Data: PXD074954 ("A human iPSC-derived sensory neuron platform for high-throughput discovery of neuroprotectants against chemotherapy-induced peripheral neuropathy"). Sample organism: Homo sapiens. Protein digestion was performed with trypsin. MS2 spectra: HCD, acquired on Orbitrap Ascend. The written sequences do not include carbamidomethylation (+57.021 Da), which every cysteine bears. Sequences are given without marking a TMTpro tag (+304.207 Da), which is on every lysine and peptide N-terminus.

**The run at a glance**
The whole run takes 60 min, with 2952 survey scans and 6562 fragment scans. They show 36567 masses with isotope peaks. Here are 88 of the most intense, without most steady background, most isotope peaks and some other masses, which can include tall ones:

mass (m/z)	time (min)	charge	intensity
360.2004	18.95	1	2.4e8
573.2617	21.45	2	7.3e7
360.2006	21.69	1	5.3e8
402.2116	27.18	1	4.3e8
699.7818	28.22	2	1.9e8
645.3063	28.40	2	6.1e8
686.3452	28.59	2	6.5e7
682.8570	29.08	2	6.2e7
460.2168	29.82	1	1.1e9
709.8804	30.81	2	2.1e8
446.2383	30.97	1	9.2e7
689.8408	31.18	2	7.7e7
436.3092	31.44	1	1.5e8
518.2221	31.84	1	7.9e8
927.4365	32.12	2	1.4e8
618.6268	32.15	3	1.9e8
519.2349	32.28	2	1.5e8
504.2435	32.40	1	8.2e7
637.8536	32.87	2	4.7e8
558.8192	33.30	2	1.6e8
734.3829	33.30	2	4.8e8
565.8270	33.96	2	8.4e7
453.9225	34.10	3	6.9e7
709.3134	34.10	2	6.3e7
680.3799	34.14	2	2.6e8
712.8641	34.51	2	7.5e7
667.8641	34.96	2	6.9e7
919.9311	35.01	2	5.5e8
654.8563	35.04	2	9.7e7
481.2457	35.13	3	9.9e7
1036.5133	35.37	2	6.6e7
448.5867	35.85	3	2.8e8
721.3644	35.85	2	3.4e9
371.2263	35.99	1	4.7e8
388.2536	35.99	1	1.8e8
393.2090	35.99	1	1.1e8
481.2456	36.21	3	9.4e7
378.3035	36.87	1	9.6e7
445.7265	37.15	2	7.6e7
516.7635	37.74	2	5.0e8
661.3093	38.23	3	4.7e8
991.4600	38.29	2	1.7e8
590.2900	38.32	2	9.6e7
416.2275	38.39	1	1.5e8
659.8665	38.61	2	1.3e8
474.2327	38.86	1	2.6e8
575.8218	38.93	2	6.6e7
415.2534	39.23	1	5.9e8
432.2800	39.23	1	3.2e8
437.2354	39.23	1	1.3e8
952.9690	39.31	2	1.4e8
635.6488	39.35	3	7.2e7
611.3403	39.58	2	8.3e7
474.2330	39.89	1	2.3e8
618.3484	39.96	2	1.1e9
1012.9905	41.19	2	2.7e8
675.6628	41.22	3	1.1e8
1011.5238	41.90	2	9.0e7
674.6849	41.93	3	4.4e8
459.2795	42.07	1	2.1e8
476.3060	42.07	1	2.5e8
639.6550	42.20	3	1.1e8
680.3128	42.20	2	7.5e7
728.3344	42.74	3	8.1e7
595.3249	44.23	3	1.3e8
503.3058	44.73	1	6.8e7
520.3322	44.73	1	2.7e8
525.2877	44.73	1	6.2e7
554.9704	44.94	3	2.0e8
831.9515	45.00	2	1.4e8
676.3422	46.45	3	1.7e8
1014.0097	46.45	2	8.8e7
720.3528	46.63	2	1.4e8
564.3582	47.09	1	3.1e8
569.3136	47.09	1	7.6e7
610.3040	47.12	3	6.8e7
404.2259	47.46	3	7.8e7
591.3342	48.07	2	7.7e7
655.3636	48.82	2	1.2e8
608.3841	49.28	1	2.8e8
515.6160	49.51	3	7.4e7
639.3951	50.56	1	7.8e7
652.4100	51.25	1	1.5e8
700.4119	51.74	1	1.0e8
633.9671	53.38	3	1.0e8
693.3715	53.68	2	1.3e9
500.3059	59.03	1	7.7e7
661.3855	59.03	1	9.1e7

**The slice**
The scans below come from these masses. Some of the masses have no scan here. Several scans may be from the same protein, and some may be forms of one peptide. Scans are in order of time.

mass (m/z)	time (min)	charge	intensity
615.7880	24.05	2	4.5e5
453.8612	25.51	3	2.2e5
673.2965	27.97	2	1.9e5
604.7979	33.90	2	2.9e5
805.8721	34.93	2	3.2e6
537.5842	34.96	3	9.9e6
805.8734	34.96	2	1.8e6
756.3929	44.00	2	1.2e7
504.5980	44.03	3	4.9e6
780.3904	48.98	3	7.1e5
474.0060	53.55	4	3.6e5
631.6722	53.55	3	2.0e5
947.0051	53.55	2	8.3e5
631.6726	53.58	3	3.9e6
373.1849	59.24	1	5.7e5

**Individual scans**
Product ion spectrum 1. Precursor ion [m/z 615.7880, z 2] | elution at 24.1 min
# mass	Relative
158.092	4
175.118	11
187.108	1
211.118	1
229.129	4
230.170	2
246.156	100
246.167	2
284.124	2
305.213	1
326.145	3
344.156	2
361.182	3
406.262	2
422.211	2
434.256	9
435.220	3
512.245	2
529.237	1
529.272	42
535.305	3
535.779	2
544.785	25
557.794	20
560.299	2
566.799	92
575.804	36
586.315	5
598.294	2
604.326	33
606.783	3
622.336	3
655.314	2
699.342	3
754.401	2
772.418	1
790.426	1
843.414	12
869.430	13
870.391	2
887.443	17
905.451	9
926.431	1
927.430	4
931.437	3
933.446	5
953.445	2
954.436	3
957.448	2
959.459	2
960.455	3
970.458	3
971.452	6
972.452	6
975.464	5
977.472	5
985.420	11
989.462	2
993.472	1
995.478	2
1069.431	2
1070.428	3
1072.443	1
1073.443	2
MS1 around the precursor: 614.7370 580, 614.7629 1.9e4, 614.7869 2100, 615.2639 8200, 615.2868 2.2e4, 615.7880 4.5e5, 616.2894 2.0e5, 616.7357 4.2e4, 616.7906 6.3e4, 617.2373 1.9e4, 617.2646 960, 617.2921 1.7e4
Proposed peptides:
* ETS[Phospho]PADAR (prob. 99%)
From: Rho guanine nucleotide exchange factor 1 (ARHGEF1, Q92888)
What each peak is: 175.118 = y1, 246.156 = y2, 361.182 = y3, 529.272 = y5, 434.256 = b1, 535.305 = b2, 870.391 = b5, 985.420 = b6, 158.092 = y1-NH3, 229.129 = y2-NH3, 344.156 = y3-NH3, 512.245 = y5-NH3, 598.294 = y6-H3PO4, 699.342 = y7-H3PO4, 604.326 = b3-H3PO4, 772.418 = b5-H3PO4, 887.443 = b6-H3PO4, 406.262 = a1, 566.799 = parent-H3PO4++, 606.783 = parent-H2O++, 284.124 = int PAD, 305.213 = whole tag

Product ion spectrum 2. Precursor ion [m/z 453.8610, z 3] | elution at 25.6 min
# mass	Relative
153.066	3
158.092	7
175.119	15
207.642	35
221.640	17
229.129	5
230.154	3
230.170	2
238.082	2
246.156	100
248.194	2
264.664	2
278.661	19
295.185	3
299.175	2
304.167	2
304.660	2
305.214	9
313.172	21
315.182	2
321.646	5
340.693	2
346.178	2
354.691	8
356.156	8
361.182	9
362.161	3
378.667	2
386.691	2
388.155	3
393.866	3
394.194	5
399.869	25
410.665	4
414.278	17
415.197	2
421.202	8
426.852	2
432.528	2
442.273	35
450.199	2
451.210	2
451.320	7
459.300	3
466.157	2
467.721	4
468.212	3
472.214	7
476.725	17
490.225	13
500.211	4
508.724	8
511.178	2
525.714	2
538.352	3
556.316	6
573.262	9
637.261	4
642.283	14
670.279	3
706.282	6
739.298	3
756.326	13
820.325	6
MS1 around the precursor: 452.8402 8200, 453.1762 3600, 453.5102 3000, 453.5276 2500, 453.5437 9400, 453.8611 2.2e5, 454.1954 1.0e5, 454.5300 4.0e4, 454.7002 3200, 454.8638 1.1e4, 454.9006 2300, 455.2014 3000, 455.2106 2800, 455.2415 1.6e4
Proposed peptides:
* HNS[Phospho]M[Oxidation]EDAR (prob. 99%)
From: Intraflagellar transport protein 140 homolog (IFT140, Q96RY7)
What each peak is: 175.119 = y1, 246.156 = y2, 361.182 = y3, 490.225 = y4, 637.261 = y5, 442.273 = b1, 221.640 = b1++, 556.316 = b2, 278.661 = b2++, 362.161 = b3++, 158.092 = y1-NH3, 229.129 = y2-NH3, 472.214 = y4-H2O, 573.262 = y5-CH4SO, 820.325 = y7-H3PO4, 410.665 = y7-H3PO4++, 706.282 = b3-NH3, 313.172 = b3-H3PO4++, 386.691 = b4-H3PO4++, 451.210 = b5-H3PO4++, 508.724 = b6-H3PO4++, 414.278 = a1, 421.202 = parent-H3PO4+++, 432.528 = parent-CH4SO+++, 305.214 = whole tag

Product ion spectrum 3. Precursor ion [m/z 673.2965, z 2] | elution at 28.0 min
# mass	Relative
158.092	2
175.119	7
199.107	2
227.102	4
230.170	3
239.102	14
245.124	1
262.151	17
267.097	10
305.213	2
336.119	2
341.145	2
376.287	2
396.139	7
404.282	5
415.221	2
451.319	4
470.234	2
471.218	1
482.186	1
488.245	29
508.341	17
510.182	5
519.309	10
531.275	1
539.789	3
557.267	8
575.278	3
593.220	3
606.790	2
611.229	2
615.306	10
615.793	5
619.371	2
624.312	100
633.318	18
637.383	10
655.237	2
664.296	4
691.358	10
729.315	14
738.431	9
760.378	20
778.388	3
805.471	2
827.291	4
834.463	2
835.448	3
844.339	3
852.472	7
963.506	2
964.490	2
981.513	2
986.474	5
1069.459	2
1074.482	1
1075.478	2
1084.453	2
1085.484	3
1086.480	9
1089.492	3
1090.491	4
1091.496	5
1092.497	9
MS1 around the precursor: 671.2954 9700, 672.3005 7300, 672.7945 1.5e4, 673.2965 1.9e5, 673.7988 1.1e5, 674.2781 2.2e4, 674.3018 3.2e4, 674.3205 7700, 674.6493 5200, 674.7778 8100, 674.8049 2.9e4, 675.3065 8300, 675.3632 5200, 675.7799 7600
Proposed peptides:
* VDGDS[Phospho]PESR (prob. 90%)
From: Integrin beta-4 (ITGB4, P16144)
What each peak is: 175.119 = y1, 262.151 = y2, 488.245 = y4, 655.237 = y5, 827.291 = y7, 404.282 = b1, 519.309 = b2, 691.358 = b4, 1084.453 = b7, 158.092 = y1-NH3, 245.124 = y2-NH3, 470.234 = y4-H2O, 471.218 = y4-NH3, 557.267 = y5-H3PO4, 729.315 = y7-H3PO4, 844.339 = y8-H3PO4, 760.378 = b5-H3PO4, 986.474 = b7-H3PO4, 376.287 = a1, 624.312 = parent-H3PO4++, 664.296 = parent-H2O++, 199.107 = int PE-CO, 227.102 = int PE, 305.213 = whole tag

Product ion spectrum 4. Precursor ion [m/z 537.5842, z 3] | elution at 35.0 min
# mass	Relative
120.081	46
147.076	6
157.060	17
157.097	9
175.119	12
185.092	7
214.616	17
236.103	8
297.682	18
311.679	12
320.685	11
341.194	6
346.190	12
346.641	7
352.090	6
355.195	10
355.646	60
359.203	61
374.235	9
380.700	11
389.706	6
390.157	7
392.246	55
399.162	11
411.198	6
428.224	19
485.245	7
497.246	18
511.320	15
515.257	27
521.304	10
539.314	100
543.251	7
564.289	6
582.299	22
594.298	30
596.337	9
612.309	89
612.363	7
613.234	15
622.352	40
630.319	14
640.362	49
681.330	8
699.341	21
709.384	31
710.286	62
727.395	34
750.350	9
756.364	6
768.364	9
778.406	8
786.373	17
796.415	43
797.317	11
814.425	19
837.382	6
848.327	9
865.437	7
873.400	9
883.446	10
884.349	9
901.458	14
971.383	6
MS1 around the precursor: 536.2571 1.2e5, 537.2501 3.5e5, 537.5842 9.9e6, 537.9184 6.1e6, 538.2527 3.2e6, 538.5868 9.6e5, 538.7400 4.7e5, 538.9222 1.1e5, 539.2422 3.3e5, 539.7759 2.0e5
Proposed peptides:
* SFTSSSPSS[Phospho]PSR (prob. 95%)
From: Isoform 9 of Sorbin and SH3 domain-containing protein 2 (SORBS2, O94875-9) (or a close relative)
What each peak is: 175.119 = y1, 359.203 = y3, 613.234 = y5, 710.286 = y6, 355.646 = y6++, 797.317 = y7, 399.162 = y7++, 884.349 = y8, 971.383 = y9, 392.246 = b1, 539.314 = b2, 640.362 = b3, 727.395 = b4, 814.425 = b5, 901.458 = b6, 341.194 = y3-H2O, 428.224 = y4-H3PO4, 214.616 = y4-H3PO4++, 515.257 = y5-H3PO4, 612.309 = y6-H3PO4, 346.641 = y6-H2O++, 699.341 = y7-H3PO4, 390.157 = y7-H2O++, 786.373 = y8-H3PO4, 873.400 = y9-H3PO4, 521.304 = b2-H2O, 622.352 = b3-H2O, 709.384 = b4-H2O, 796.415 = b5-H2O, 883.446 = b6-H2O, 511.320 = a2, 612.363 = a3, 157.097 = int SP-CO, 185.092 = int SP, 352.090 = int PSS[Phospho], 120.081 = immonium F

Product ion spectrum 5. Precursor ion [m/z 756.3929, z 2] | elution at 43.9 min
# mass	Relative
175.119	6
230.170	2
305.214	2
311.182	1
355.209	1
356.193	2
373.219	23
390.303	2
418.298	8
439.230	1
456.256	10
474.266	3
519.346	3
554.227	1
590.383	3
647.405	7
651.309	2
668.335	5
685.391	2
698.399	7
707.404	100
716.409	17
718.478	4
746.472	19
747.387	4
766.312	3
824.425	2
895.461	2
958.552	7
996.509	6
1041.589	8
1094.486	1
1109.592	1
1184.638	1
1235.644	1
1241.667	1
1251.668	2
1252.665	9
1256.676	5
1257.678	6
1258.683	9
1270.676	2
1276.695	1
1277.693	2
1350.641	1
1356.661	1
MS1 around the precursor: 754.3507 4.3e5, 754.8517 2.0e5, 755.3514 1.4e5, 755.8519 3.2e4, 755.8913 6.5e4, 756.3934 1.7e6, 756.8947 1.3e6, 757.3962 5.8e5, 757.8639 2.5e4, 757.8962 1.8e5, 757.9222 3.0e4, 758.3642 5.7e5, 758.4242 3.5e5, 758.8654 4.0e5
Proposed peptides:
* LTAGVPDT[Phospho]PTR (prob. 99%)
From: Integrin beta-4 (ITGB4, P16144)
What each peak is: 175.119 = y1, 373.219 = y3, 766.312 = y6, 1094.486 = y10, 418.298 = b1, 519.346 = b2, 590.383 = b3, 647.405 = b4, 746.472 = b5, 958.552 = b7, 355.209 = y3-H2O, 356.193 = y3-NH3, 456.256 = y4-H3PO4, 668.335 = y6-H3PO4, 824.425 = y8-H3PO4, 895.461 = y9-H3PO4, 996.509 = y10-H3PO4, 1041.589 = b8-H3PO4, 390.303 = a1, 718.478 = a5, 707.404 = parent-H3PO4++, 747.387 = parent-H2O++, 305.214 = whole tag

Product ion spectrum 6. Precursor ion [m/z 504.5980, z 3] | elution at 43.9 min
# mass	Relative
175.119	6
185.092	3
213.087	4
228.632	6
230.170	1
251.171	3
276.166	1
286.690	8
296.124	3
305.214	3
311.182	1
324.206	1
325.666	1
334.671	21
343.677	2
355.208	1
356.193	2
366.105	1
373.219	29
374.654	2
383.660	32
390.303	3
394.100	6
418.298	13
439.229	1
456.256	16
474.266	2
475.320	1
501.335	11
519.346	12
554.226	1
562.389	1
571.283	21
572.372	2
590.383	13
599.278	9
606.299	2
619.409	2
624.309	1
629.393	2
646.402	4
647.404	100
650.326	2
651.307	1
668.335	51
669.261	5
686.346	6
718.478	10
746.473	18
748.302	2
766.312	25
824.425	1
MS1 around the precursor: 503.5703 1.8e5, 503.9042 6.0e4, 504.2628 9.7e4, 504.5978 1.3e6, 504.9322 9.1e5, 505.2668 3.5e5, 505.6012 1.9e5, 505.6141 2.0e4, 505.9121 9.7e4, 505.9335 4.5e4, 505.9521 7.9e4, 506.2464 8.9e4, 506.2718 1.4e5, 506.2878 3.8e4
Same neutral mass as scan 5, at another charge and at about the same time. Recurring here: that scan's b1, b2, b3, b4, b5, y1, y3 and y6.
Proposed peptides:
* LTAGVPDT[Phospho]PTR (prob. 99%)
From: Integrin beta-4 (ITGB4, P16144)
What each peak is: 175.119 = y1, 276.166 = y2, 373.219 = y3, 669.261 = y5, 766.312 = y6, 383.660 = y6++, 418.298 = b1, 519.346 = b2, 590.383 = b3, 647.404 = b4, 746.473 = b5, 355.208 = y3-H2O, 356.193 = y3-NH3, 456.256 = y4-H3PO4, 228.632 = y4-H3PO4++, 571.283 = y5-H3PO4, 668.335 = y6-H3PO4, 748.302 = y6-H2O, 334.671 = y6-H3PO4++, 374.654 = y6-H2O++, 824.425 = y8-H3PO4, 501.335 = b2-H2O, 572.372 = b3-H2O, 629.393 = b4-H2O, 390.303 = a1, 562.389 = a3, 619.409 = a4, 718.478 = a5, 185.092 = int PD-CO, 213.087 = int PD, 394.100 = int PDT[Phospho], 305.214 = whole tag

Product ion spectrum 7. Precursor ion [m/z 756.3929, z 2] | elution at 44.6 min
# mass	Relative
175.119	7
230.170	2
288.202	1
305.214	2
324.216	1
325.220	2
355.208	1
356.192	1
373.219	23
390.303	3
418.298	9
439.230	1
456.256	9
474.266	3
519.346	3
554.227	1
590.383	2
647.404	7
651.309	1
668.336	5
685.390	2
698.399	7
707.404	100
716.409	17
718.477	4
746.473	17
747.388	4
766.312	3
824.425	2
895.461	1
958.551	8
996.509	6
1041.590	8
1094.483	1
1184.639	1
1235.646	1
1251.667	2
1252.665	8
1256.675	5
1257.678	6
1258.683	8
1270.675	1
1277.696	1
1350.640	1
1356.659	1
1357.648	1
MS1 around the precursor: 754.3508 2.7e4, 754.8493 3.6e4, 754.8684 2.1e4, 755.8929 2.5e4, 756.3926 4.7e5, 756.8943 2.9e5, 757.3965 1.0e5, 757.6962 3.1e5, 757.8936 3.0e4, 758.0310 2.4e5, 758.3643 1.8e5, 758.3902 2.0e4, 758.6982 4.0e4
The same precursor as scan 5. Recurring here: scan 5's b3, b4, b5, b7, y1, y3, y6 and y10.
Proposed peptides:
* LTAGVPDT[Phospho]PTR (prob. 99%)
From: Integrin beta-4 (ITGB4, P16144)
What each peak is: 175.119 = y1, 373.219 = y3, 554.227 = y4, 766.312 = y6, 1094.483 = y10, 418.298 = b1, 519.346 = b2, 590.383 = b3, 647.404 = b4, 746.473 = b5, 958.551 = b7, 355.208 = y3-H2O, 356.192 = y3-NH3, 456.256 = y4-H3PO4, 668.336 = y6-H3PO4, 824.425 = y8-H3PO4, 895.461 = y9-H3PO4, 996.509 = y10-H3PO4, 1041.590 = b8-H3PO4, 390.303 = a1, 718.477 = a5, 707.404 = parent-H3PO4++, 747.388 = parent-H2O++, 305.214 = whole tag

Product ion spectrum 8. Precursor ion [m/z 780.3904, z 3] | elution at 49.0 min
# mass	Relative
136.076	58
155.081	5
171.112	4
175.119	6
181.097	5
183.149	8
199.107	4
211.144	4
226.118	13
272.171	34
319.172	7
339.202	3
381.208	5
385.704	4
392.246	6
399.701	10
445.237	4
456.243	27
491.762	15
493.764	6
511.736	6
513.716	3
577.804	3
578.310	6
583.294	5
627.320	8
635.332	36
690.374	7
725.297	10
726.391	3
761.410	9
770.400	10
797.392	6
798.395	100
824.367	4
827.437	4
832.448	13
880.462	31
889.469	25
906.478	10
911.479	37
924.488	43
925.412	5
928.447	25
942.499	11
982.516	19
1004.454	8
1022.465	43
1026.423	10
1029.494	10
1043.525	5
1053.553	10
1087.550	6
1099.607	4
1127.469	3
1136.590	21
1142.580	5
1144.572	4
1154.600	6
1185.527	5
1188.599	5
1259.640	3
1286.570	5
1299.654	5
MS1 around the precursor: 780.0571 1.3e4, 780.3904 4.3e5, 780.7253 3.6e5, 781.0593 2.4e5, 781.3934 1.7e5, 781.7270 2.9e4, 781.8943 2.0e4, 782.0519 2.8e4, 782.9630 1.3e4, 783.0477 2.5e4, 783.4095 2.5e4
Proposed peptides:
* SPSGGAAGPLLTPSQS[Phospho]LDGSR (prob. 75%)
* SPSGGAAGPLLTPS[Phospho]QSLDGSR (prob. 20%)
The doubt is over which residue is modified.
From: BTB/POZ domain-containing protein KCTD12 (KCTD12, Q96CX2)
What each peak is, assuming the first: 175.119 = y1, 319.172 = y3, 1026.423 = y9, 513.716 = y9++, 1127.469 = y10, 392.246 = b1, 690.374 = b5, 761.410 = b6, 832.448 = b7, 889.469 = b8, 1099.607 = b10, 928.447 = y9-H3PO4, 1029.494 = y10-H3PO4, 1142.580 = y11-H3PO4

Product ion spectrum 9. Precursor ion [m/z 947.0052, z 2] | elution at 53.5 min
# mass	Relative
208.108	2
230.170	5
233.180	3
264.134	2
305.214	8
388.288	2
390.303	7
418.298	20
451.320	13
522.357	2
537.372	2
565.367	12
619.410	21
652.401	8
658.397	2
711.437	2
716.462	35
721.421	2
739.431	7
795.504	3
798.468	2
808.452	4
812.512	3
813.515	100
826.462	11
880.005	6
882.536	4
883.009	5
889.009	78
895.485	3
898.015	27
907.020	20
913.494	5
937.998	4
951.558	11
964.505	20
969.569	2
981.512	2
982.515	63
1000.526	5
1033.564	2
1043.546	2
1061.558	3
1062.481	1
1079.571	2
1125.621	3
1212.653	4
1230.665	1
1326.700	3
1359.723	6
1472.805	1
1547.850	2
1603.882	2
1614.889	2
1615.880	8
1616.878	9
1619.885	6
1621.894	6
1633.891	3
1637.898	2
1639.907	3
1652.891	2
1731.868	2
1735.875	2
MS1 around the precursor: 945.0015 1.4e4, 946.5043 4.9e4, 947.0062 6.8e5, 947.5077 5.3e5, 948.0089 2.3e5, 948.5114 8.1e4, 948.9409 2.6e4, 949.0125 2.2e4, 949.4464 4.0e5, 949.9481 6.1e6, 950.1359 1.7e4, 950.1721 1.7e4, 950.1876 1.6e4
Proposed peptides:
* LFSSSSS[Phospho]PPPAK (prob. 99%)
From: C-Jun-amino-terminal kinase-interacting protein 3 (MAPK8IP3, Q9UPT6)
What each peak is: 451.320 = y1, 522.357 = y2, 619.410 = y3, 716.462 = y4, 813.515 = y5, 418.298 = b1, 565.367 = b2, 652.401 = b3, 739.431 = b4, 826.462 = b5, 913.494 = b6, 882.536 = y6-H3PO4, 969.569 = y7-H3PO4, 1230.665 = y10-H3PO4, 721.421 = b4-H2O, 808.452 = b5-H2O, 895.485 = b6-H2O, 982.515 = b7-H3PO4, 1062.481 = b7-H2O, 1079.571 = b8-H3PO4, 390.303 = a1, 537.372 = a2, 711.437 = a4, 798.468 = a5, 898.015 = parent-H3PO4++, 937.998 = parent-H2O++, 305.214 = whole tag

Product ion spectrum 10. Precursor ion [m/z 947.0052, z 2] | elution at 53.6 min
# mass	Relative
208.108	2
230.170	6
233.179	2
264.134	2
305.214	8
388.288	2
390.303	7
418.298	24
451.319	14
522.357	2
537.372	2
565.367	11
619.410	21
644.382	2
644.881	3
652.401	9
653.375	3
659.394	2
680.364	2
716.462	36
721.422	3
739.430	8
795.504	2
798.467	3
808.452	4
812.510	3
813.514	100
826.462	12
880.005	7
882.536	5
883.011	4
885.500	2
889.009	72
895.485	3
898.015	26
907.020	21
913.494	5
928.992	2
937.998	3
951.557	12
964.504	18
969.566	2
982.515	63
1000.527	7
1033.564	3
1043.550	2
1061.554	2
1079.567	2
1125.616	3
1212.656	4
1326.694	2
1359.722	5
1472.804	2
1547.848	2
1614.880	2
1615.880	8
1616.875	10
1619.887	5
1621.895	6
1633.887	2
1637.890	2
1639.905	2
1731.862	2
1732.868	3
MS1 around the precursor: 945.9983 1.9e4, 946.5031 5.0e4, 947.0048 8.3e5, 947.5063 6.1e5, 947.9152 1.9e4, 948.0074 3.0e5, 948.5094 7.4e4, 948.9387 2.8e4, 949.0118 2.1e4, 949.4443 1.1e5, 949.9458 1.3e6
Same precursor as scan 9 and at about the same time. Shared peaks include scan 9's b4, b5, b6, y1, y2, y3, y4 and y5.
Proposed peptides:
* LFSSSSS[Phospho]PPPAK (prob. 99%)
From: C-Jun-amino-terminal kinase-interacting protein 3 (MAPK8IP3, Q9UPT6)
What each peak is: 451.319 = y1, 522.357 = y2, 619.410 = y3, 716.462 = y4, 813.514 = y5, 418.298 = b1, 565.367 = b2, 652.401 = b3, 739.430 = b4, 826.462 = b5, 913.494 = b6, 882.536 = y6-H3PO4, 969.566 = y7-H3PO4, 721.422 = b4-H2O, 808.452 = b5-H2O, 895.485 = b6-H2O, 982.515 = b7-H3PO4, 1079.567 = b8-H3PO4, 390.303 = a1, 537.372 = a2, 798.467 = a5, 885.500 = a6, 898.015 = parent-H3PO4++, 937.998 = parent-H2O++, 305.214 = whole tag

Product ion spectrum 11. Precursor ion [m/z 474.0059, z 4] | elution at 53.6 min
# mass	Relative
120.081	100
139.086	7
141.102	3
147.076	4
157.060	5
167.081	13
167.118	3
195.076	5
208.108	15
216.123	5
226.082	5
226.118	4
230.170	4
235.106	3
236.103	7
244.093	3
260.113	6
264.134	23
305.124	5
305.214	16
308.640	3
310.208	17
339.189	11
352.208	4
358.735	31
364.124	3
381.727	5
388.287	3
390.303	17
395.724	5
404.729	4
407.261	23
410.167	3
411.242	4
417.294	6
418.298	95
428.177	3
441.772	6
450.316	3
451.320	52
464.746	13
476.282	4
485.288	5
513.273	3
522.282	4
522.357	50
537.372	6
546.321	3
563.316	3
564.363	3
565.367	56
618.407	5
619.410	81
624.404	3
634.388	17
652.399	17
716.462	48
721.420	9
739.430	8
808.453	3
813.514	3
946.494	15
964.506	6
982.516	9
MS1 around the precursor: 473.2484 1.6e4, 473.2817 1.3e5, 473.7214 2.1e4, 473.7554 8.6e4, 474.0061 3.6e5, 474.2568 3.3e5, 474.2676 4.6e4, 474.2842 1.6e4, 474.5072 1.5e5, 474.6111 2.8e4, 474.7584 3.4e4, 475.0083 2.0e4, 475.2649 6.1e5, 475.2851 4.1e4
Same neutral mass as scan 9, in a different charge state and at about the same time. Shared peaks include scan 9's b2, b3, b4, y1, y2, y3, y4 and y5.
Proposed peptides:
* LFSSSSS[Phospho]PPPAK (prob. 90%)
* LFSSS[Phospho]SSPPPAK (prob. 5%)
The doubt is over which residue is modified.
From: C-Jun-amino-terminal kinase-interacting protein 3 (MAPK8IP3, Q9UPT6)
What each peak is, assuming the first: 451.320 = y1, 522.357 = y2, 619.410 = y3, 310.208 = y3++, 716.462 = y4, 358.735 = y4++, 813.514 = y5, 407.261 = y5++, 418.298 = b1, 565.367 = b2, 652.399 = b3, 739.430 = b4, 441.772 = y6-H3PO4++, 485.288 = y7-H3PO4++, 634.388 = b3-H2O, 721.420 = b4-H2O, 808.453 = b5-H2O, 982.516 = b7-H3PO4, 390.303 = a1, 537.372 = a2, 624.404 = a3, 235.106 = int FS, 120.081 = immonium F, 305.214 = whole tag

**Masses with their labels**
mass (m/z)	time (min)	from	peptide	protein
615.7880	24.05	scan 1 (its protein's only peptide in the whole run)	ETS[Phospho]PADAR	ARHGEF1 (rests on one peptide)
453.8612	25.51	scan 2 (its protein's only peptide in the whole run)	HNS[Phospho]M[Oxidation]EDAR	IFT140 (rests on one peptide)
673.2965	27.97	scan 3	VDGDS[Phospho]PESR	ITGB4
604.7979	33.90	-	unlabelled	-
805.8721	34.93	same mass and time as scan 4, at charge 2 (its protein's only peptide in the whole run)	SFTSSSPSS[Phospho]PSR	SORBS2 (or a close relative) (rests on one peptide)
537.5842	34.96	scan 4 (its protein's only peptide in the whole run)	SFTSSSPSS[Phospho]PSR	SORBS2 (or a close relative) (rests on one peptide)
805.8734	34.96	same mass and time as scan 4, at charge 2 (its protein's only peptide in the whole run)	SFTSSSPSS[Phospho]PSR	SORBS2 (or a close relative) (rests on one peptide)
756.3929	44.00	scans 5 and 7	LTAGVPDT[Phospho]PTR	ITGB4
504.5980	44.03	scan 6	LTAGVPDT[Phospho]PTR	ITGB4
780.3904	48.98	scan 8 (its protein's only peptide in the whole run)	SPSGGAAGPLLTPSQS[Phospho]LDGSR (site uncertain)	KCTD12 (rests on one peptide)
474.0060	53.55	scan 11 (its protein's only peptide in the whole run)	LFSSSSS[Phospho]PPPAK (site uncertain)	MAPK8IP3 (rests on one peptide)
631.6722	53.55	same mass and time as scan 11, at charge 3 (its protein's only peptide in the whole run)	LFSSSSS[Phospho]PPPAK (site uncertain)	MAPK8IP3 (rests on one peptide)
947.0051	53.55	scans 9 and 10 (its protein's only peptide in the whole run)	LFSSSSS[Phospho]PPPAK	MAPK8IP3 (rests on one peptide)
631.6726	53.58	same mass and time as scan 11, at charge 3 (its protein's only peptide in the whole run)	LFSSSSS[Phospho]PPPAK (site uncertain)	MAPK8IP3 (rests on one peptide)
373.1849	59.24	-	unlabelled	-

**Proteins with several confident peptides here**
- Scans 3, 5, 6 and 7: 2 peptides of Integrin beta-4 (ITGB4, P16144). These scans cover residues 1523-1533 and 1692-1700 of its 1822 residues.